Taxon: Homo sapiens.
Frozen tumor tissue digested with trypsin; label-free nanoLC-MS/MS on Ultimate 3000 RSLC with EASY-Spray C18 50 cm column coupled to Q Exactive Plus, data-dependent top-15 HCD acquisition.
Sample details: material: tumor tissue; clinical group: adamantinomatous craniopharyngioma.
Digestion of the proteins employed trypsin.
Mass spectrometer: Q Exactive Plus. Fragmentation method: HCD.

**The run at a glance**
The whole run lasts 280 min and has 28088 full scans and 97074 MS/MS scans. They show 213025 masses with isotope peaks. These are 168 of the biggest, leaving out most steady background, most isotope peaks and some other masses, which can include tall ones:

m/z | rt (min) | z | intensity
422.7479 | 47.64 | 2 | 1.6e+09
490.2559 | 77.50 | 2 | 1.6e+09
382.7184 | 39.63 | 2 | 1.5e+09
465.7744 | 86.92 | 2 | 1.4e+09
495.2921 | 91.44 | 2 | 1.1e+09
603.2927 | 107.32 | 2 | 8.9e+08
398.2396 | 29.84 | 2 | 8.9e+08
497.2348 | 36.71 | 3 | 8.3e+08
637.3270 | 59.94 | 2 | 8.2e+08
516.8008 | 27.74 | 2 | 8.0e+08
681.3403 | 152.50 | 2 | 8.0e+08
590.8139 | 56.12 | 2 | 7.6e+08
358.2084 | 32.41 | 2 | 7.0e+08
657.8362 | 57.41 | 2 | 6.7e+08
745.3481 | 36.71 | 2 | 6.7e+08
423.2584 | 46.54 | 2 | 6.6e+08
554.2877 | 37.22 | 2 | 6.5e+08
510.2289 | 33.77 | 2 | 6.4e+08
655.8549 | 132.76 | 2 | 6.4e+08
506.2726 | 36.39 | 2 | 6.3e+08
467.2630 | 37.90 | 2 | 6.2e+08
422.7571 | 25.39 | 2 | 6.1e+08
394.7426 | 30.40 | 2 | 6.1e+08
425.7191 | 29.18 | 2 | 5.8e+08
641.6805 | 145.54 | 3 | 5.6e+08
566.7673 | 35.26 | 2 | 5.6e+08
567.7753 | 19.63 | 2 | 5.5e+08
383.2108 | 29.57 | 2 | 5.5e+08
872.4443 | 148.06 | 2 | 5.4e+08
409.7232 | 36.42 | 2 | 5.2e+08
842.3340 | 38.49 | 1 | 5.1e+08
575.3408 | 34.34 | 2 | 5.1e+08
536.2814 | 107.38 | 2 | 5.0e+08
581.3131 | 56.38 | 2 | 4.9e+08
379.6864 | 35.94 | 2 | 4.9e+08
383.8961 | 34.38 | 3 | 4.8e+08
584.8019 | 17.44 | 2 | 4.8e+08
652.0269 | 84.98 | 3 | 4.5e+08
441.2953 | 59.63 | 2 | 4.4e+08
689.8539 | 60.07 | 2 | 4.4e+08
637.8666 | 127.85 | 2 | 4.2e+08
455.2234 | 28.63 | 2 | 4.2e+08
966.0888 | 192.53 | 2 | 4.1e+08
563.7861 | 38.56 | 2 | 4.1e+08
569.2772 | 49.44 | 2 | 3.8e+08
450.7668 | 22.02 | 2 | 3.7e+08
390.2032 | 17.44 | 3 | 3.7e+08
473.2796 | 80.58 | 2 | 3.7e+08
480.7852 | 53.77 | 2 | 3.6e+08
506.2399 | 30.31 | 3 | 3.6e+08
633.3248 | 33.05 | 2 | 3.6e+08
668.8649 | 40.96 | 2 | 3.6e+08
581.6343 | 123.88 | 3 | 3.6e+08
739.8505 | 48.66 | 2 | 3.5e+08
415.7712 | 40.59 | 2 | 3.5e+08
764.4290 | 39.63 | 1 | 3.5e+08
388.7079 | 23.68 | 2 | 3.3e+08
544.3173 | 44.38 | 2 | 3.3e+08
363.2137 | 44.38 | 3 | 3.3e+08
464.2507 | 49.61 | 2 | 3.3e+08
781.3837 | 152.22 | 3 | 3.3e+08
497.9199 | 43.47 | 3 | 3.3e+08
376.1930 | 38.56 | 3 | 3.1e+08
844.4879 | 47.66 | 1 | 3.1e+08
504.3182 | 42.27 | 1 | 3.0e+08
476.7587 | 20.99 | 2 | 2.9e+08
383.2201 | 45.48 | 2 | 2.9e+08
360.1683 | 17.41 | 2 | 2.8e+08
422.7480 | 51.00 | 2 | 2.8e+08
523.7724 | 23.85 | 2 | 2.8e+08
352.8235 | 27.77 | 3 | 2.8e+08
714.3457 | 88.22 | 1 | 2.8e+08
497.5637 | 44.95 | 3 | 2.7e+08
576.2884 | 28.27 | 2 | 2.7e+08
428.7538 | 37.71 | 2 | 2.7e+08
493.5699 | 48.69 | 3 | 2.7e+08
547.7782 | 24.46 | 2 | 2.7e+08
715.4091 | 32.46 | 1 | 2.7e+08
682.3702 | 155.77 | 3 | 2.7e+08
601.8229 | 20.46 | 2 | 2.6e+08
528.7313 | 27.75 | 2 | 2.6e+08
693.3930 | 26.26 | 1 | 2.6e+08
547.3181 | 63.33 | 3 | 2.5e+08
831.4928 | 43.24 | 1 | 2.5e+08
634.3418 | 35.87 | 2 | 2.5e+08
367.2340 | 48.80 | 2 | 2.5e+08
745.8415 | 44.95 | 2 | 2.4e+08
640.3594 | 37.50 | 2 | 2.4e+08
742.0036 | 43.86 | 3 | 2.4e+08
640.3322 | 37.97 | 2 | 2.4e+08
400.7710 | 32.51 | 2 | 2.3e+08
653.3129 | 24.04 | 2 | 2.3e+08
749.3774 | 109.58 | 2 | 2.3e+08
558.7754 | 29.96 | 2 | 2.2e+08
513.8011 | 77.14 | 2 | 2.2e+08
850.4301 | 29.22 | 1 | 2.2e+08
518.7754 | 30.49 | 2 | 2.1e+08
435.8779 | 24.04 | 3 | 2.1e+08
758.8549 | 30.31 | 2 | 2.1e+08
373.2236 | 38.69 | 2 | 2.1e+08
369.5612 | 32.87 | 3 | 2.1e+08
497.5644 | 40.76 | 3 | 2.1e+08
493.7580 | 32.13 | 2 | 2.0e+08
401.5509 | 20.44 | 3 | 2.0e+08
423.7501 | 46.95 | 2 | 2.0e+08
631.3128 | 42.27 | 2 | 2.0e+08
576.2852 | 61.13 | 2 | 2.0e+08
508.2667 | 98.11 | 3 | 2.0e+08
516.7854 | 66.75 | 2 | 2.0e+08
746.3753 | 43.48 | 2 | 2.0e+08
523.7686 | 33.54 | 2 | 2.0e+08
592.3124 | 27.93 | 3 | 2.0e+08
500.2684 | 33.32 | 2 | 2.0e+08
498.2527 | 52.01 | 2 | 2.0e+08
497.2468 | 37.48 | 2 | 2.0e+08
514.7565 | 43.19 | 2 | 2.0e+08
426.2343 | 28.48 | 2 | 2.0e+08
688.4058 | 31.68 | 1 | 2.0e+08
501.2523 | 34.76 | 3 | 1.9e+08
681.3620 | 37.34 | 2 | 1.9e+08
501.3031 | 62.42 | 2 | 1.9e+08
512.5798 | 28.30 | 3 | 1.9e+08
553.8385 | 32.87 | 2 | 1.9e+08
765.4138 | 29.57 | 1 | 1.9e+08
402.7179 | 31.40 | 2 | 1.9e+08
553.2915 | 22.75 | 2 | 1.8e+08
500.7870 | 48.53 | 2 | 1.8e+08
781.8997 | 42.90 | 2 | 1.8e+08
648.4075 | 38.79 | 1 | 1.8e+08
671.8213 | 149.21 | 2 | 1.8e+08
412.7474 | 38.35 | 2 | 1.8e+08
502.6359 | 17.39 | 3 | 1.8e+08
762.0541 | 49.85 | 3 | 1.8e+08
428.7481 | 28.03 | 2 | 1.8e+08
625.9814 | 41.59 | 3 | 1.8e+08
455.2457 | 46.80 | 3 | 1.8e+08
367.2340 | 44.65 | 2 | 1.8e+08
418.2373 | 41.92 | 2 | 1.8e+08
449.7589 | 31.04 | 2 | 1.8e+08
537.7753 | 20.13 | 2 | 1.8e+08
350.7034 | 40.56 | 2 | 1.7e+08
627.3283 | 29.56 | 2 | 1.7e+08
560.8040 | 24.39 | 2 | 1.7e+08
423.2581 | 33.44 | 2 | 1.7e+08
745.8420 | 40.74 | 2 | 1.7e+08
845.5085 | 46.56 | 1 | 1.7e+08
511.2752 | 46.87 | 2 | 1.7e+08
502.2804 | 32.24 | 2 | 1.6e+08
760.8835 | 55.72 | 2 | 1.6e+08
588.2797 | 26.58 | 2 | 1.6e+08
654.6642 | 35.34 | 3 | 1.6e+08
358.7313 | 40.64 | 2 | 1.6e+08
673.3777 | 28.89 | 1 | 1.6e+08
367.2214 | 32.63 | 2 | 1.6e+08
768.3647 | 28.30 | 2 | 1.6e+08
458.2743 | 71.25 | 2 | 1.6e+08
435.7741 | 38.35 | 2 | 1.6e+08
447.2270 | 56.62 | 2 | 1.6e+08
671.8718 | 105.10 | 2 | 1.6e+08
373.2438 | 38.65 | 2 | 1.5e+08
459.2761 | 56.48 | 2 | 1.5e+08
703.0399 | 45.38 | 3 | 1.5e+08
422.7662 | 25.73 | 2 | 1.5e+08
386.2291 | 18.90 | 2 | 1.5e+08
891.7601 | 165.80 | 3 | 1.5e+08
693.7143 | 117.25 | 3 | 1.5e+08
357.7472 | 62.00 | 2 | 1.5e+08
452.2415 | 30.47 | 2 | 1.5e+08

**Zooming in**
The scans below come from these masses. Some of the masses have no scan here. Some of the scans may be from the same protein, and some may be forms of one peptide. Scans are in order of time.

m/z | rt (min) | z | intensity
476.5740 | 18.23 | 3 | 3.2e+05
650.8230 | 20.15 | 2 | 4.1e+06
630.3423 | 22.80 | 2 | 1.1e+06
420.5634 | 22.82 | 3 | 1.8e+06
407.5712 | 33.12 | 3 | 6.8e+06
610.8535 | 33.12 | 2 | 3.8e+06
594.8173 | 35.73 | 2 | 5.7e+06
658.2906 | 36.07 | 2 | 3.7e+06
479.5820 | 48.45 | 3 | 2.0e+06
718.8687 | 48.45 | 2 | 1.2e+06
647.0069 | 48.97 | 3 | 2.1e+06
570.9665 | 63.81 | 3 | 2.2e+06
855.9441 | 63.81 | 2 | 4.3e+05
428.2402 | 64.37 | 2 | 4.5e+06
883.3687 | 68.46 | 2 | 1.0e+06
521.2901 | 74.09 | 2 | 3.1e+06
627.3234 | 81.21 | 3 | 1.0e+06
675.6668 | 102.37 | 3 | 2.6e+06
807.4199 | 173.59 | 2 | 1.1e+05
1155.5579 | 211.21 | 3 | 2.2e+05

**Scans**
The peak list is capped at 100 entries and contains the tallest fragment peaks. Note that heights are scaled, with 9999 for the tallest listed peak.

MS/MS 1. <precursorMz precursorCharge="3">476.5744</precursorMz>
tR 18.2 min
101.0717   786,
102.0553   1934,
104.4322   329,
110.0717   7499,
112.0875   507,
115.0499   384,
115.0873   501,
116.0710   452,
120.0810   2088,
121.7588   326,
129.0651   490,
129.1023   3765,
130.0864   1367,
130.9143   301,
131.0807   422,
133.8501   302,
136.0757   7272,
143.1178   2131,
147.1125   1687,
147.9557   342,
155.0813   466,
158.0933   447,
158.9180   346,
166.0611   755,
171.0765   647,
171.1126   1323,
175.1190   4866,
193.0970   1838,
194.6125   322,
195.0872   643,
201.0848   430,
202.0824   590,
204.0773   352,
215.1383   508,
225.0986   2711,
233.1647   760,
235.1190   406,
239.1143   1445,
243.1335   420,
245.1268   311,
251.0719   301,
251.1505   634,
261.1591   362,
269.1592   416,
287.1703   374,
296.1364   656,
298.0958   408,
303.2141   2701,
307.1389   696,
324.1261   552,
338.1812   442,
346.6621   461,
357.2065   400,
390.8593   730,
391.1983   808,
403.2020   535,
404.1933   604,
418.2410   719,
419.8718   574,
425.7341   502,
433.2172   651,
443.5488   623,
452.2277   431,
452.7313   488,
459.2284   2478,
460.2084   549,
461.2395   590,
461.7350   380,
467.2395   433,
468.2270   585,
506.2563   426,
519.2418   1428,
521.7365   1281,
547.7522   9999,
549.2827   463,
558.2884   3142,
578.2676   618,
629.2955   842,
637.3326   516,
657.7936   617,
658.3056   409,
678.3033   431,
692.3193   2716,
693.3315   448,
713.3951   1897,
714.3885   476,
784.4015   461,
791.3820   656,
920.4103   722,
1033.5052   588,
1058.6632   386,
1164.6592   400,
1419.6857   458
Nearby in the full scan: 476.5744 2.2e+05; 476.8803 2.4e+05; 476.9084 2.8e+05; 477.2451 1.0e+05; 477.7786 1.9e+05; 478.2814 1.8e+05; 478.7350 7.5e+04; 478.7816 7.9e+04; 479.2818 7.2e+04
Proposed peptides:
  VASHLEVNC(cam)DKR (almost certain, 99%)
From: Platelet glycoprotein Ib alpha chain (GP1BA, P07359)
Peaks accounted for: 175.1190 = y1, 303.2141 = y2, 418.2410 = y3, 578.2676 = y4, 692.3193 = y5, 346.6621 = y5++, 791.3820 = y6, 920.4103 = y7, 1033.5052 = y8, 390.8593 = y9+++, 629.2955 = y10++, 419.8718 = y10+++, 443.5488 = y11+++, 171.1126 = b2, 637.3326 = b6, 158.0933 = y1-NH3, 143.1178 = a2, 296.1364 = ASH internal, 338.1812 = SHL internal, 102.0553 = imm E, 110.0717 = imm H, 112.0875 = imm R-NH3

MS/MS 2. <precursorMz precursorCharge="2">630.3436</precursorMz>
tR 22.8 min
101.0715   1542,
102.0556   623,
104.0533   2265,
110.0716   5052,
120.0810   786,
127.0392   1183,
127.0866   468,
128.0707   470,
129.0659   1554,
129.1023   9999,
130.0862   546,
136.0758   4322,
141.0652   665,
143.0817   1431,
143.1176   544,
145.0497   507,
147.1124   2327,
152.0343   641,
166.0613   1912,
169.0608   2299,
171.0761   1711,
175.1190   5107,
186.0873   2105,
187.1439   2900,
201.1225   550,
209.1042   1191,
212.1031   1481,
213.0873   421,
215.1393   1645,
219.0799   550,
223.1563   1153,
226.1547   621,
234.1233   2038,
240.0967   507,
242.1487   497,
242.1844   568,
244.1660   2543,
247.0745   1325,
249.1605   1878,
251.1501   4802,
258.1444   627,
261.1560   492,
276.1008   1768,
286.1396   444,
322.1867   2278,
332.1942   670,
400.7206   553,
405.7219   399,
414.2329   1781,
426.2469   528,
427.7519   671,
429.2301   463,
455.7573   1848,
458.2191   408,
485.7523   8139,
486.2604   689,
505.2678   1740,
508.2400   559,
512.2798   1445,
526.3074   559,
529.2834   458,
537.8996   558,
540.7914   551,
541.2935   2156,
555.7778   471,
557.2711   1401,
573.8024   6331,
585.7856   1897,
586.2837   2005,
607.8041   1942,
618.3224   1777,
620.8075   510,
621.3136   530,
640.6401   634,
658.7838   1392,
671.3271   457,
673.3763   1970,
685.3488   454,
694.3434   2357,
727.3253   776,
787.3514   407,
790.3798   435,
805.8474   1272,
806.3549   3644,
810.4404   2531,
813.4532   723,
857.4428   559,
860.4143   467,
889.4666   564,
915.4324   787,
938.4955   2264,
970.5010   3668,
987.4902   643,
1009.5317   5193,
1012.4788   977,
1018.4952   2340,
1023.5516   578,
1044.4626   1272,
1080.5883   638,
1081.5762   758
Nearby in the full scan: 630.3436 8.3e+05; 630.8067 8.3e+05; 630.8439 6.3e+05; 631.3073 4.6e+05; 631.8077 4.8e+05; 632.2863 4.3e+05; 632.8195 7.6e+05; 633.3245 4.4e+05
Proposed peptides:
  LHAQHFTLHR (almost certain, 99%)
From: Multimerin-2 (MMRN2, Q9H8L6)
Peaks accounted for: 175.1190 = y1, 526.3074 = y4, 673.3763 = y5, 810.4404 = y6, 405.7219 = y6++, 938.4955 = y7, 1009.5317 = y8, 505.2678 = y8++, 573.8024 = y9++, 251.1501 = b2, 322.1867 = b3, 223.1563 = a2, 101.0715 = imm Q, 110.0716 = imm H, 120.0810 = imm F

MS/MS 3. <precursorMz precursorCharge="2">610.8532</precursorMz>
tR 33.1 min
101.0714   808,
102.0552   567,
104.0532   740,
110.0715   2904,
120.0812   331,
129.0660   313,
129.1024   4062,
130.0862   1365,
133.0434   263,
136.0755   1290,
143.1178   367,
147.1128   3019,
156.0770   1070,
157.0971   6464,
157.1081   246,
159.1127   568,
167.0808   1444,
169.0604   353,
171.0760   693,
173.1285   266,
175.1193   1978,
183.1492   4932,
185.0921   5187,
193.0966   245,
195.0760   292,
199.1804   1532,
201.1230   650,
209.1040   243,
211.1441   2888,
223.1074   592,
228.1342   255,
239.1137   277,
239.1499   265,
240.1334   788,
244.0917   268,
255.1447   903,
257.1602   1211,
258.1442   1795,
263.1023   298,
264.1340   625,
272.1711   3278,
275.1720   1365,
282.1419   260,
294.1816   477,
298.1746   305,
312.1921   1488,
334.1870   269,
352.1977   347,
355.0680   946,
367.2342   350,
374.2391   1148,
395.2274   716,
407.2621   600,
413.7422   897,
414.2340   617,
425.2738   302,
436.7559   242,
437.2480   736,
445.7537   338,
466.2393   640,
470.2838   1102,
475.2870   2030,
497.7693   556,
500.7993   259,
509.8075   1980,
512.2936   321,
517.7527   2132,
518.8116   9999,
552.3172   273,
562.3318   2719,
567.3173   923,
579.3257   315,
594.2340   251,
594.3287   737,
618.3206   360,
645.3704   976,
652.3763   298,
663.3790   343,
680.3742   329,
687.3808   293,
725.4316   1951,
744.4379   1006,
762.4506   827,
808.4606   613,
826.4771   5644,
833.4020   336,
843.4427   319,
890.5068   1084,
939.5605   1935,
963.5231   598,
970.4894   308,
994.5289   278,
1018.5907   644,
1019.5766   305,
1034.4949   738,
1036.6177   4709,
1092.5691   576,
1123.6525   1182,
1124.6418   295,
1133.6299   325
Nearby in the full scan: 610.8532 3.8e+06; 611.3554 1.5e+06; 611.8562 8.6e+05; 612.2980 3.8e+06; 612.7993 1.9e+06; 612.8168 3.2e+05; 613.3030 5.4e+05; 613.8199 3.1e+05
Proposed peptides:
  PSPLTLHTVQK (almost certain, 99%)
From: Tripeptidyl-peptidase 1 (TPP1, O14773)
Peaks accounted for: 147.1128 = y1, 275.1720 = y2, 374.2391 = y3, 475.2870 = y4, 725.4316 = y6, 826.4771 = y7, 413.7422 = y7++, 939.5605 = y8, 470.2838 = y8++, 1036.6177 = y9, 518.8116 = y9++, 1123.6525 = y10, 562.3318 = y10++, 185.0921 = b2, 282.1419 = b3, 395.2274 = b4, 129.1024 = y1-H2O, 130.0862 = y1-NH3, 257.1602 = y2-H2O, 258.1442 = y2-NH3, 808.4606 = y7-H2O, 509.8075 = y9-H2O++, 167.0808 = b2-H2O, 264.1340 = b3-H2O, 157.0971 = a2, 367.2342 = a4, 173.1285 = TV-CO internal, 183.1492 = PL-CO internal, 201.1230 = TV internal, 211.1441 = PL internal, 228.1342 = VQ internal, 239.1137 = HT internal, 294.1816 = PLT-H2O internal, 298.1746 = SPL internal, 312.1921 = PLT internal, 334.1870 = TLH-H2O internal, 352.1977 = TLH internal, 425.2738 = PLTL internal, 466.2393 = HTVQ internal, 663.3790 = PLTLHT internal, 101.0714 = imm Q, 110.0715 = imm H

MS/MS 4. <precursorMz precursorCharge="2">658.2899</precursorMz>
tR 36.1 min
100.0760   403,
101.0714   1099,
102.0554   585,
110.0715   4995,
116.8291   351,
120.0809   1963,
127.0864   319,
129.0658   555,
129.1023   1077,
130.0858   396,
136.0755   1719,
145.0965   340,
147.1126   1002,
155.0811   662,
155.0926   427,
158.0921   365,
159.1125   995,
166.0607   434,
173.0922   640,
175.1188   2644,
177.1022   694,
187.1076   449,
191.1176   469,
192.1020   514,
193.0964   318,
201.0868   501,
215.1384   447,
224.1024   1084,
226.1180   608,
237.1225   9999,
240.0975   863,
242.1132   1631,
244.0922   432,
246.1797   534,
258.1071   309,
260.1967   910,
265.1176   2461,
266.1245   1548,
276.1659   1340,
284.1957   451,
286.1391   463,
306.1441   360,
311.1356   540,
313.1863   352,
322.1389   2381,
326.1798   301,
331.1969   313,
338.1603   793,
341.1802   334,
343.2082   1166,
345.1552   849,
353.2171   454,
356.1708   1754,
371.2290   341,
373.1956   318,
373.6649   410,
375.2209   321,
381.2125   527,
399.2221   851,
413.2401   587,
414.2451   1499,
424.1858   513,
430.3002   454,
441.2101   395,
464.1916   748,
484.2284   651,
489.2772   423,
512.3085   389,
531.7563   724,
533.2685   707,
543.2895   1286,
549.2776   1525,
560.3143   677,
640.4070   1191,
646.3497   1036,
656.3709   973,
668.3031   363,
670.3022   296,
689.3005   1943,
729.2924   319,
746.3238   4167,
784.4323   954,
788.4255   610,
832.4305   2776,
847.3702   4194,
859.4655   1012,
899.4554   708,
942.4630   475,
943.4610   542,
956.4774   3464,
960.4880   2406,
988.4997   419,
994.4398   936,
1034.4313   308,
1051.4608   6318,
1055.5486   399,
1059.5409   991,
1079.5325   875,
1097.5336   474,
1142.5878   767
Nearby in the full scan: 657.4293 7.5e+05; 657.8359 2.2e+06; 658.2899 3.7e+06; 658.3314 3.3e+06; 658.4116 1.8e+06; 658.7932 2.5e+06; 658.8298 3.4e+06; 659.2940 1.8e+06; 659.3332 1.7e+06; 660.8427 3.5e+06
Proposed peptides:
  TYGFTGPQC(cam)ER (almost certain, 99%)
From: Fibrillin-1 (FBN1, P35555)
Peaks accounted for: 175.1188 = y1, 464.1916 = y3, 689.3005 = y5, 345.1552 = y5++, 746.3238 = y6, 373.6649 = y6++, 847.3702 = y7, 424.1858 = y7++, 994.4398 = y8, 1051.4608 = y9, 265.1176 = b2, 322.1389 = b3, 158.0921 = y1-NH3, 729.2924 = y6-NH3, 1034.4313 = y9-NH3, 237.1225 = a2, 306.1441 = GFT internal, 101.0714 = imm Q, 102.0554 = imm E, 120.0809 = imm F, 136.0755 = imm Y

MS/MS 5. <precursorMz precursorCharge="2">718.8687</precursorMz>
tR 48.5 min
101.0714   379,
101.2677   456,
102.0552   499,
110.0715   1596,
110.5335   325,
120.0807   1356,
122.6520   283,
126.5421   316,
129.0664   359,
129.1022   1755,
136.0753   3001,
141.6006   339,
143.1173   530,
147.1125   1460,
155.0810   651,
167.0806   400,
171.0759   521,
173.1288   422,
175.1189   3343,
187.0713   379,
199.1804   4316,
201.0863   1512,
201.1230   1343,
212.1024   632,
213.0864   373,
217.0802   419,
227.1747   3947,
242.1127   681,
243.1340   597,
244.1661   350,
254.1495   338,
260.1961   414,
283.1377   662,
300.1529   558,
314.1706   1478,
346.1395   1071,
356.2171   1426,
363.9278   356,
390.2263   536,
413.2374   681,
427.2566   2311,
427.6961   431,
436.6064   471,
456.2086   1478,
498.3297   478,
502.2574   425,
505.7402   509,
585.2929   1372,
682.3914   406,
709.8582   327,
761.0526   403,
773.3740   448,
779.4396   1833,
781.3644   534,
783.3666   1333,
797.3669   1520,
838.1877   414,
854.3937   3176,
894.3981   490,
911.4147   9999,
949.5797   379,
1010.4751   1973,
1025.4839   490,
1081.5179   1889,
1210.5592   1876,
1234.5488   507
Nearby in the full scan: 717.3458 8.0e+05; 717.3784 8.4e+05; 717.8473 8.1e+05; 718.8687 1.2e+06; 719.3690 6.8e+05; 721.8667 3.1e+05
Proposed peptides:
  LLEAVGGPDC(cam)HLR (almost certain, 99%)
From: Sec1 family domain-containing protein 2 (SCFD2, Q8WU76)
Peaks accounted for: 175.1189 = y1, 585.2929 = y4, 797.3669 = y6, 854.3937 = y7, 427.6961 = y7++, 911.4147 = y8, 456.2086 = y8++, 1010.4751 = y9, 505.7402 = y9++, 1081.5179 = y10, 1210.5592 = y11, 227.1747 = b2, 356.2171 = b3, 427.2566 = b4, 894.3981 = y8-NH3, 199.1804 = a2, 709.8582 = parent-H2O++, 155.0810 = GP internal, 201.0863 = EA internal, 212.1024 = GGP internal, 213.0864 = PD internal, 243.1340 = LE internal, 300.1529 = EAV internal, 314.1706 = LEA internal, 413.2374 = LEAV internal, 102.0552 = imm E, 110.0715 = imm H

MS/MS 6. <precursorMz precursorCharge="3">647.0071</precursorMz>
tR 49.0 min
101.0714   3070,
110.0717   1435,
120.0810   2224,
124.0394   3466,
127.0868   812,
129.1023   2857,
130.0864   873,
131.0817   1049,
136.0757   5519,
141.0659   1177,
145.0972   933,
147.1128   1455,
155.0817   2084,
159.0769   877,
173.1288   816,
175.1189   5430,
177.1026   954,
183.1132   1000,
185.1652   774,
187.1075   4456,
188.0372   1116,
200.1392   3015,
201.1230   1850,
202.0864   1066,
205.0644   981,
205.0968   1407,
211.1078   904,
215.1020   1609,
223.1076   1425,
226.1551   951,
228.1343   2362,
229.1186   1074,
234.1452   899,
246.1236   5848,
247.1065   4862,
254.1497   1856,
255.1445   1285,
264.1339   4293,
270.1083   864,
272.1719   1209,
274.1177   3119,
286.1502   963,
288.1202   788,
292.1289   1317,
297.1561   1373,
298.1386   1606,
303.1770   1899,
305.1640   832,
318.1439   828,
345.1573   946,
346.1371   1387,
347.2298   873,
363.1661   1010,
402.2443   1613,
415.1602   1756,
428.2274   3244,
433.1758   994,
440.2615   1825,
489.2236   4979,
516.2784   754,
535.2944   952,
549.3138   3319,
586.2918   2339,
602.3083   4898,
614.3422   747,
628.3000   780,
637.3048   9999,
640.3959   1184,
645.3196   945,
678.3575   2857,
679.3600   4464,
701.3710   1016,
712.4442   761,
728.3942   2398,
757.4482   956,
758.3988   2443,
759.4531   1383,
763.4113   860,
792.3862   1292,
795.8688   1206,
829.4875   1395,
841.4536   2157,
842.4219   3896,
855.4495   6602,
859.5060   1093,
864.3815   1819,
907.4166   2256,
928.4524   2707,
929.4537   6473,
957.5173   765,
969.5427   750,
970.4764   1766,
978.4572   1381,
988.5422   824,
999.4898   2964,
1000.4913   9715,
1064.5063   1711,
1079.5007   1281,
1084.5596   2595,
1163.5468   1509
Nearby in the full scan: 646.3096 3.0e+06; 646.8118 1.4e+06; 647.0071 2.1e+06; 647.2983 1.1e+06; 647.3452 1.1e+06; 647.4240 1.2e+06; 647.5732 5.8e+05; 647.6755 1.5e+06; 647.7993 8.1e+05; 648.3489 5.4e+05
Proposed peptides:
  KPVSTTNLQDPGVLGC(cam)PR (almost certain, 99%)
From: Nuclear pore complex protein Nup205 (NUP205, Q92621)
Peaks accounted for: 175.1189 = y1, 272.1719 = y2, 489.2236 = y4, 602.3083 = y5, 701.3710 = y6, 758.3988 = y7, 855.4495 = y8, 428.2274 = y8++, 970.4764 = y9, 226.1551 = b2, 728.3942 = b7, 969.5427 = b9, 1084.5596 = b10, 255.1445 = y2-NH3, 101.0714 = imm Q

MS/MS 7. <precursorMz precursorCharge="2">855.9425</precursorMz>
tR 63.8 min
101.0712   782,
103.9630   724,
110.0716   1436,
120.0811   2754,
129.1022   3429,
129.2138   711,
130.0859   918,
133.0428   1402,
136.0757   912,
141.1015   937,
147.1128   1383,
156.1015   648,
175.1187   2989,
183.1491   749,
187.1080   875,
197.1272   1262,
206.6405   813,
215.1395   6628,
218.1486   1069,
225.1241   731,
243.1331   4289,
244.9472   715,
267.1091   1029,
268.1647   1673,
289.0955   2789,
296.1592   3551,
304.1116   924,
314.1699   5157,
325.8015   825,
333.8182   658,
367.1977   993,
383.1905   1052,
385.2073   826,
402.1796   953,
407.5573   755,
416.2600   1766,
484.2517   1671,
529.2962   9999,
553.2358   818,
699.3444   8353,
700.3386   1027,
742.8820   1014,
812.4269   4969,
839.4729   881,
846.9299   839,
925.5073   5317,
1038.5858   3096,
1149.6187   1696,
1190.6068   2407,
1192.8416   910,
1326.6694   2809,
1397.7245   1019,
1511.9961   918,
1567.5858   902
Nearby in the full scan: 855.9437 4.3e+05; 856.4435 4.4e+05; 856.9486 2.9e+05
Proposed peptides:
  ELAAC(cam)QLLISQHEAK (almost certain, 99%)
From: Kinesin heavy chain isoform 5C (KIF5C, O60282)
Peaks accounted for: 147.1128 = y1, 218.1486 = y2, 484.2517 = y4, 699.3444 = y6, 812.4269 = y7, 925.5073 = y8, 1038.5858 = y9, 1326.6694 = y11, 1397.7245 = y12, 243.1331 = b2, 314.1699 = b3, 385.2073 = b4, 129.1022 = y1-H2O, 130.0859 = y1-NH3, 1149.6187 = y10-NH3, 225.1241 = b2-H2O, 296.1592 = b3-H2O, 367.1977 = b4-H2O, 215.1395 = a2, 846.9299 = parent-H2O++, 267.1091 = HE internal, 289.0955 = C(cam)Q internal, 402.1796 = C(cam)QL internal, 101.0712 = imm Q, 110.0716 = imm H, 133.0428 = imm C(cam)

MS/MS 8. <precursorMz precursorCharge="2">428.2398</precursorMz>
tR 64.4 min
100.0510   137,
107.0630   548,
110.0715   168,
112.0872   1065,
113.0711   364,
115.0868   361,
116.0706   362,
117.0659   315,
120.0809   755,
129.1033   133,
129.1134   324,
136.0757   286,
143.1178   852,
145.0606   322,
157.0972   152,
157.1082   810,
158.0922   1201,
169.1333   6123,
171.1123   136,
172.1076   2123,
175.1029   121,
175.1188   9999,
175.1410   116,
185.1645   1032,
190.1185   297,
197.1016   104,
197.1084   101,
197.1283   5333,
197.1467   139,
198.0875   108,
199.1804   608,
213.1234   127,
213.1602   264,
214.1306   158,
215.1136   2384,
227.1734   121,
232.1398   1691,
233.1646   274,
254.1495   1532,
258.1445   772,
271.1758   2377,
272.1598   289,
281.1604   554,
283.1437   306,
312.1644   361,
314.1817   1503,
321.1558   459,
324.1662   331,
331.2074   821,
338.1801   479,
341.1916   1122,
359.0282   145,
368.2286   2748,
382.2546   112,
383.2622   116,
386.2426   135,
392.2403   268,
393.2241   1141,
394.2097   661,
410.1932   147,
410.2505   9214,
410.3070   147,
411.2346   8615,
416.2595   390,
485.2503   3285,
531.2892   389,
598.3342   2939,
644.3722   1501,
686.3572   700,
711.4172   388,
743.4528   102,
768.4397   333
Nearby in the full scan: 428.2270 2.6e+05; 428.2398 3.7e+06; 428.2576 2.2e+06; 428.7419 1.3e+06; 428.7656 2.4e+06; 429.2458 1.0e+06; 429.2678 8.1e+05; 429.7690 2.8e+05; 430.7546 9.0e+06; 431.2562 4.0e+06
Proposed peptides:
  SGLIFYR (almost certain, 99%)
From: Serine hydroxymethyltransferase, mitochondrial (SHMT2, P34897)
Peaks accounted for: 175.1188 = y1, 338.1801 = y2, 485.2503 = y3, 598.3342 = y4, 711.4172 = y5, 768.4397 = y6, 145.0606 = b2, 258.1445 = b3, 157.1082 = y1-H2O, 158.0922 = y1-NH3, 321.1558 = y2-NH3, 117.0659 = a2, 112.0872 = imm R-NH3, 120.0809 = imm F, 129.1134 = imm R, 136.0757 = imm Y

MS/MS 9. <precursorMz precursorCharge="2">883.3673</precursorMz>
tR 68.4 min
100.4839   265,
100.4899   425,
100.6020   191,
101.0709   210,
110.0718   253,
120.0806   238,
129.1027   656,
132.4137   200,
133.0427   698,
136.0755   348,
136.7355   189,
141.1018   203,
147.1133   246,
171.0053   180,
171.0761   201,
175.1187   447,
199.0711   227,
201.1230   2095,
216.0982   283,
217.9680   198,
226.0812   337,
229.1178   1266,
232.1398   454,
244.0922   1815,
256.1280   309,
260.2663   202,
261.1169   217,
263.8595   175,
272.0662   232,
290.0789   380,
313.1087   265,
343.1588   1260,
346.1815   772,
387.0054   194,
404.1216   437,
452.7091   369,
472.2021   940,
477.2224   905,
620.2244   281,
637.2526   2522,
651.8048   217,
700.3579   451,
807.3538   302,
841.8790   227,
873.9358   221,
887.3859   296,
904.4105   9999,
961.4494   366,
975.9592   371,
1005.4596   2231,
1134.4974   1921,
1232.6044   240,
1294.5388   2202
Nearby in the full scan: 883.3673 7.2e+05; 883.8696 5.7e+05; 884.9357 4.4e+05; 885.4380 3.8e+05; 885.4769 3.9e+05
Proposed peptides:
  DINEC(cam)ETPGIC(cam)MNGR (almost certain, 99%)
From: Fibrillin-1 (FBN1, P35555)
Peaks accounted for: 175.1187 = y1, 232.1398 = y2, 346.1815 = y3, 477.2224 = y4, 637.2526 = y5, 807.3538 = y7, 904.4105 = y8, 452.7091 = y8++, 1005.4596 = y9, 1134.4974 = y10, 1294.5388 = y11, 229.1178 = b2, 343.1588 = b3, 472.2021 = b4, 620.2244 = y5-NH3, 887.3859 = y8-NH3, 201.1230 = a2, 216.0982 = NE-CO internal, 226.0812 = NE-H2O internal, 244.0922 = NE internal, 256.1280 = TPG internal, 290.0789 = EC(cam) internal, 404.1216 = NEC(cam) internal, 133.0427 = imm C(cam)

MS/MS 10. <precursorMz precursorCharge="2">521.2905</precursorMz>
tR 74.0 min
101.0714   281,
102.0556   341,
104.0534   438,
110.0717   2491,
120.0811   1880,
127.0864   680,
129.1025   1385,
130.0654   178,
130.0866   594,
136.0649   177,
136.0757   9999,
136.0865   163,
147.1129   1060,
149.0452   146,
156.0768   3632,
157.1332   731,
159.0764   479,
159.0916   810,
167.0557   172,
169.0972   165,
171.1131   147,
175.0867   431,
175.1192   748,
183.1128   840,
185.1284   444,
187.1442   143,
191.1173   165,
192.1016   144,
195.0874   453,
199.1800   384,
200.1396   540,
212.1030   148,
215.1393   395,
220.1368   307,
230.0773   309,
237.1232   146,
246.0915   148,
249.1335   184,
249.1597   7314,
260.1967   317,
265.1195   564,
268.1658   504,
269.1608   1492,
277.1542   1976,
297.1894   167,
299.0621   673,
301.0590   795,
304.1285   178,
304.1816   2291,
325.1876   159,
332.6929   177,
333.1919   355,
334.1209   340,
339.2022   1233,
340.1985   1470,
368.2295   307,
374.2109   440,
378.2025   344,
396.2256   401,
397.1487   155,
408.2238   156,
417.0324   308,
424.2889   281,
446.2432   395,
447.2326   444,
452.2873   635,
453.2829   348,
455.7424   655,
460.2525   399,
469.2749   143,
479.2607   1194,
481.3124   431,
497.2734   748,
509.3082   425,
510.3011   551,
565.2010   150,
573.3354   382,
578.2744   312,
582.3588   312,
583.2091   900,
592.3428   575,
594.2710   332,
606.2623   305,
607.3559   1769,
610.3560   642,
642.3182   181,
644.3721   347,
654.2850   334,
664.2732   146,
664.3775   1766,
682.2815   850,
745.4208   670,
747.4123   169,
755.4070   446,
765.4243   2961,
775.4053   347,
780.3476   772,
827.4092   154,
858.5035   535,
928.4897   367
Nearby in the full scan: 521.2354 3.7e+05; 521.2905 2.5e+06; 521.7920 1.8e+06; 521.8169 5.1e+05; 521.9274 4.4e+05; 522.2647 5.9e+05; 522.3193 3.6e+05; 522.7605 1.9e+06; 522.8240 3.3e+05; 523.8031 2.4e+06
Proposed peptides:
  LYTGPGLAIH (almost certain, 99%)
From: BUB3-interacting and GLEBS motif-containing protein ZNF207 (ZNF207, O43670)
Peaks accounted for: 156.0768 = y1, 269.1608 = y2, 340.1985 = y3, 453.2829 = y4, 510.3011 = y5, 607.3559 = y6, 304.1816 = y6++, 664.3775 = y7, 332.6929 = y7++, 765.4243 = y8, 928.4897 = y9, 277.1542 = b2, 378.2025 = b3, 747.4123 = y8-H2O, 374.2109 = y8-H2O++, 455.7424 = y9-H2O++, 755.4070 = b8-H2O, 249.1597 = a2, 157.1332 = LA-CO internal, 159.0764 = TG internal, 171.1131 = GL internal, 185.1284 = LA internal, 212.1030 = GPG internal, 237.1232 = YT-CO internal, 265.1195 = YT internal, 268.1658 = PGL internal, 325.1876 = GPGL internal, 339.2022 = PGLA internal, 452.2873 = PGLAI internal, 110.0717 = imm H, 136.0757 = imm Y

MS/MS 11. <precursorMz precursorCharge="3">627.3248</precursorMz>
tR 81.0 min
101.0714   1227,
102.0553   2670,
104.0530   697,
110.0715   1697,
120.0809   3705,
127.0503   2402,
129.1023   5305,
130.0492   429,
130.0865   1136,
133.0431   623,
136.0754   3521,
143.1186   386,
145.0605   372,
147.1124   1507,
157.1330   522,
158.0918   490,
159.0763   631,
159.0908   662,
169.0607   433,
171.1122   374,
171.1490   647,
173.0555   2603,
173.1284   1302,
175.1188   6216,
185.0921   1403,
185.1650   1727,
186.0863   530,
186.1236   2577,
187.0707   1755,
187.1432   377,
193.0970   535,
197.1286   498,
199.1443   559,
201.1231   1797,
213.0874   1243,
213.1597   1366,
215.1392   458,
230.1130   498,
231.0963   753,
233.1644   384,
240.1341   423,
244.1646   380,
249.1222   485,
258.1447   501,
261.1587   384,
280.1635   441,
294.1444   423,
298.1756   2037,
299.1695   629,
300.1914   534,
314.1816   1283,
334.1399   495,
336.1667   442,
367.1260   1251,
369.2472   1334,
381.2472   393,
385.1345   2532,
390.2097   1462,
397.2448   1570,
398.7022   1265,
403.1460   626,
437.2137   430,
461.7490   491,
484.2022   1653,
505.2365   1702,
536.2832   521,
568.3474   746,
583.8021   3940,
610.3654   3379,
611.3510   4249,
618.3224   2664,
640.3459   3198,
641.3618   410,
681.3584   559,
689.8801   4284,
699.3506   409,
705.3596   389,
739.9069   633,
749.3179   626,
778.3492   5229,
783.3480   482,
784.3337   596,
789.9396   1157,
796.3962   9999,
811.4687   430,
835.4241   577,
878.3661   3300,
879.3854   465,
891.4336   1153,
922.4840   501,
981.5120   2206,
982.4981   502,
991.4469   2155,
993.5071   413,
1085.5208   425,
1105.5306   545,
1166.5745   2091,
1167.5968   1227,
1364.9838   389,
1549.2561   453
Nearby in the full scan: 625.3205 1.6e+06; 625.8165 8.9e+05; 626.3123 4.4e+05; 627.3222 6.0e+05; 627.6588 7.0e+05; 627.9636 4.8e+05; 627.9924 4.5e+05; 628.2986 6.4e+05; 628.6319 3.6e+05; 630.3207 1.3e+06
Proposed peptides:
  GDETVVIGQGKPYVFDR (almost certain, 99%)
From: Kinesin heavy chain isoform 5C (KIF5C, O60282)
Peaks accounted for: 175.1188 = y1, 437.2137 = y3, 536.2832 = y4, 699.3506 = y5, 796.3962 = y6, 398.7022 = y6++, 981.5120 = y8, 583.8021 = y10++, 640.3459 = y11++, 689.8801 = y12++, 789.9396 = y14++, 173.0555 = b2, 403.1460 = b4, 158.0918 = y1-NH3, 681.3584 = y12-NH3++, 385.1345 = b4-H2O, 484.2022 = b5-H2O, 145.0605 = a2, 299.1695 = IGQ internal, 300.1914 = TVV internal, 314.1816 = QGK internal, 369.2472 = VVIG internal, 101.0714 = imm Q, 102.0553 = imm E, 120.0809 = imm F, 136.0754 = imm Y
Probably mixed in: ADRDQYELLC(cam)LDNTR (3+, m/z 627.96): 187.0707 = b2, 390.2097 = y3, 505.2365 = y4, 618.3224 = y5, 749.3179 = b6, 778.3492 = y6, 878.3661 = b7, 891.4336 = y7, 991.4469 = b8

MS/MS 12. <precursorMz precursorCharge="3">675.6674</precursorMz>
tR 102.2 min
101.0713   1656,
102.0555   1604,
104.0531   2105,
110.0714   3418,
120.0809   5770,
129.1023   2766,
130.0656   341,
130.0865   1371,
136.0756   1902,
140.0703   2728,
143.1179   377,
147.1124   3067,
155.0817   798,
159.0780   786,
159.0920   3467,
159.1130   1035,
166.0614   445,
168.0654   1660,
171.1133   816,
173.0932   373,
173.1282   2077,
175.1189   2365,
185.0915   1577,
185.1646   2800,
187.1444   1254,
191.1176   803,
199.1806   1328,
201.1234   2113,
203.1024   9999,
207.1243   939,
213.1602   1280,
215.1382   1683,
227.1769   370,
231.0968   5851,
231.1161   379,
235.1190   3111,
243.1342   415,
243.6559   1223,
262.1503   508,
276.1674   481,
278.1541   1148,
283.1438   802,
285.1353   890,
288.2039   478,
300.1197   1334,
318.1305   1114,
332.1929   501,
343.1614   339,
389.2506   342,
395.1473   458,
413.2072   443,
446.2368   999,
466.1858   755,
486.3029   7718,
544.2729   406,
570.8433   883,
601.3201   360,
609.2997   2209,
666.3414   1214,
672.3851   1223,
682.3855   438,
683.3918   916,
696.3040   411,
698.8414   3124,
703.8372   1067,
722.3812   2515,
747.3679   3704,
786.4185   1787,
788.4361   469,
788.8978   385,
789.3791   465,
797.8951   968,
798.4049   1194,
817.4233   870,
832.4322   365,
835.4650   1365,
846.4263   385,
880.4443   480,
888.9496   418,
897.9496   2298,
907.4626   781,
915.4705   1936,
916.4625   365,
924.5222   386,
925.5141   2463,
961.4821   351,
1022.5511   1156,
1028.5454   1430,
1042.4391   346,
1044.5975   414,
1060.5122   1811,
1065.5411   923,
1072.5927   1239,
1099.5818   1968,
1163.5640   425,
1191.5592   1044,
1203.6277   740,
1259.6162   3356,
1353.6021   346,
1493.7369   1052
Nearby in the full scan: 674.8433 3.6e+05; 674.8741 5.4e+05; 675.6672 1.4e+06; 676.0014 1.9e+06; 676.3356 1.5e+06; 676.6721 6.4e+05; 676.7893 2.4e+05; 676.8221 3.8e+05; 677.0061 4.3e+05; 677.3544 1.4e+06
Proposed peptides:
  TESLTPHC(cam)ALENWPLTR (almost certain, 99%)
From: Somatomedin-B and thrombospondin type-1 domain-containing protein (SBSPON, Q8IVN8)
Peaks accounted for: 175.1189 = y1, 276.1674 = y2, 389.2506 = y3, 486.3029 = y4, 243.6559 = y4++, 672.3851 = y5, 786.4185 = y6, 915.4705 = y7, 1028.5454 = y8, 1099.5818 = y9, 1259.6162 = y10, 698.8414 = y11++, 1493.7369 = y12, 747.3679 = y12++, 797.8951 = y13++, 897.9496 = y15++, 231.0968 = b2, 318.1305 = b3, 1353.6021 = b12, 788.8978 = y13-H2O++, 789.3791 = y13-NH3++, 888.9496 = y15-H2O++, 300.1197 = b3-H2O, 413.2072 = b4-H2O, 203.1024 = a2, 173.1282 = SL-CO internal, 187.1444 = LT-CO internal, 201.1234 = SL internal, 207.1243 = PH-CO internal, 215.1382 = LT internal, 235.1190 = PH internal, 243.1342 = LE internal, 395.1473 = PHC(cam) internal, 466.1858 = PHC(cam)A internal, 102.0555 = imm E, 110.0714 = imm H, 159.0920 = imm W

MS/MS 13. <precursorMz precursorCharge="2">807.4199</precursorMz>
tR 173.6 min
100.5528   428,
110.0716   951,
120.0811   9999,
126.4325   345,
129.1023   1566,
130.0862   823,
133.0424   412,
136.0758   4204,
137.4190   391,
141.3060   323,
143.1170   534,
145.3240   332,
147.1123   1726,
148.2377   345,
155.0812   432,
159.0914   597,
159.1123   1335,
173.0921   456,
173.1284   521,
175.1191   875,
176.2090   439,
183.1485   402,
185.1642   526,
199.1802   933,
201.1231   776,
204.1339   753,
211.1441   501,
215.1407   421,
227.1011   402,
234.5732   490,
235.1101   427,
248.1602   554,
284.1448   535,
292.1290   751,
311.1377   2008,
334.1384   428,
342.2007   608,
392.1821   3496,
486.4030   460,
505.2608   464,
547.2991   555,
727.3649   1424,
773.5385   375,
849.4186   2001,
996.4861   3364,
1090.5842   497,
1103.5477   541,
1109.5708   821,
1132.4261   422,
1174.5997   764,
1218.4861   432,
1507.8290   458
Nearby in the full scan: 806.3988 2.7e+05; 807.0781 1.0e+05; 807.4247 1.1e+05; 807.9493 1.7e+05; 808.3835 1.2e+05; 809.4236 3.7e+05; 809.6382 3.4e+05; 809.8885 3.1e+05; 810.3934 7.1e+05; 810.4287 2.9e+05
Proposed peptides:
  LYDLLFTNSPFQR (almost certain, 99%)
From: Protein Aster-B (GRAMD1B, Q3KR37)
Peaks accounted for: 175.1191 = y1, 547.2991 = y4, 849.4186 = y7, 996.4861 = y8, 1109.5708 = y9, 392.1821 = b3, 505.2608 = b4, 342.2007 = DLL internal, 120.0811 = imm F, 136.0758 = imm Y

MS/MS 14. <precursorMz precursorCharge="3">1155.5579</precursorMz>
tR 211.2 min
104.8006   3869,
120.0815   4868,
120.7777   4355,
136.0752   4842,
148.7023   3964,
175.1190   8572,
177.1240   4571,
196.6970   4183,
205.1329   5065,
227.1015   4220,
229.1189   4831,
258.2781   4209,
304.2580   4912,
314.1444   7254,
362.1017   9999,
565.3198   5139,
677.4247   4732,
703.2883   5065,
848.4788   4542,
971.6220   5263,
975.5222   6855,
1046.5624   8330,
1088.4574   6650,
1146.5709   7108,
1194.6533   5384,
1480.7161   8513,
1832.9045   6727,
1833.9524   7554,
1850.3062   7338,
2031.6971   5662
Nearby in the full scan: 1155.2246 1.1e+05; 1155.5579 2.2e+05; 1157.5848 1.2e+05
Proposed peptides: unidentified

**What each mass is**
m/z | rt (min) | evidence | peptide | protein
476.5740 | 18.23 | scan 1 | VASHLEVNC(cam)DKR | GP1BA
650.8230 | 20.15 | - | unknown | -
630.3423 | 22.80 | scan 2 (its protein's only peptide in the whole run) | LHAQHFTLHR | MMRN2 (rests on one peptide)
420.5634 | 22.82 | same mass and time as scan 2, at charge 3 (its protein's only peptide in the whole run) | LHAQHFTLHR | MMRN2 (rests on one peptide)
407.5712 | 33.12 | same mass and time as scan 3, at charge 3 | PSPLTLHTVQK | TPP1
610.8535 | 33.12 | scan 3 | PSPLTLHTVQK | TPP1
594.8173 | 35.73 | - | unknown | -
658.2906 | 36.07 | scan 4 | TYGFTGPQC(cam)ER | FBN1
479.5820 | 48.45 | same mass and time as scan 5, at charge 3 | LLEAVGGPDC(cam)HLR | SCFD2
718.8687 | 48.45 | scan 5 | LLEAVGGPDC(cam)HLR | SCFD2
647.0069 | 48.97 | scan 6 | KPVSTTNLQDPGVLGC(cam)PR | NUP205
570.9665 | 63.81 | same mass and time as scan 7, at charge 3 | ELAAC(cam)QLLISQHEAK | KIF5C
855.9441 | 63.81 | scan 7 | ELAAC(cam)QLLISQHEAK | KIF5C
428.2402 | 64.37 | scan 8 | SGLIFYR | SHMT2
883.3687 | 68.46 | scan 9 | DINEC(cam)ETPGIC(cam)MNGR | FBN1
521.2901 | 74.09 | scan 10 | LYTGPGLAIH | ZNF207
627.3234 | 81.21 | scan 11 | GDETVVIGQGKPYVFDR | KIF5C
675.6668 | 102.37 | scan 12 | TESLTPHC(cam)ALENWPLTR | SBSPON
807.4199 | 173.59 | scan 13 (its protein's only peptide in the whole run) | LYDLLFTNSPFQR | GRAMD1B (rests on one peptide)
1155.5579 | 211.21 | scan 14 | unknown | -

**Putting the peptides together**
- Scans 4 and 9: 2 peptides of Fibrillin-1 (FBN1, P35555). These scans cover residues 169-179 and 613-627 of its 2871 residues.
- Scans 7 and 11: 2 peptides of Kinesin heavy chain isoform 5C (KIF5C, O60282). These scans cover residues 35-51 and 625-639 of its 957 residues.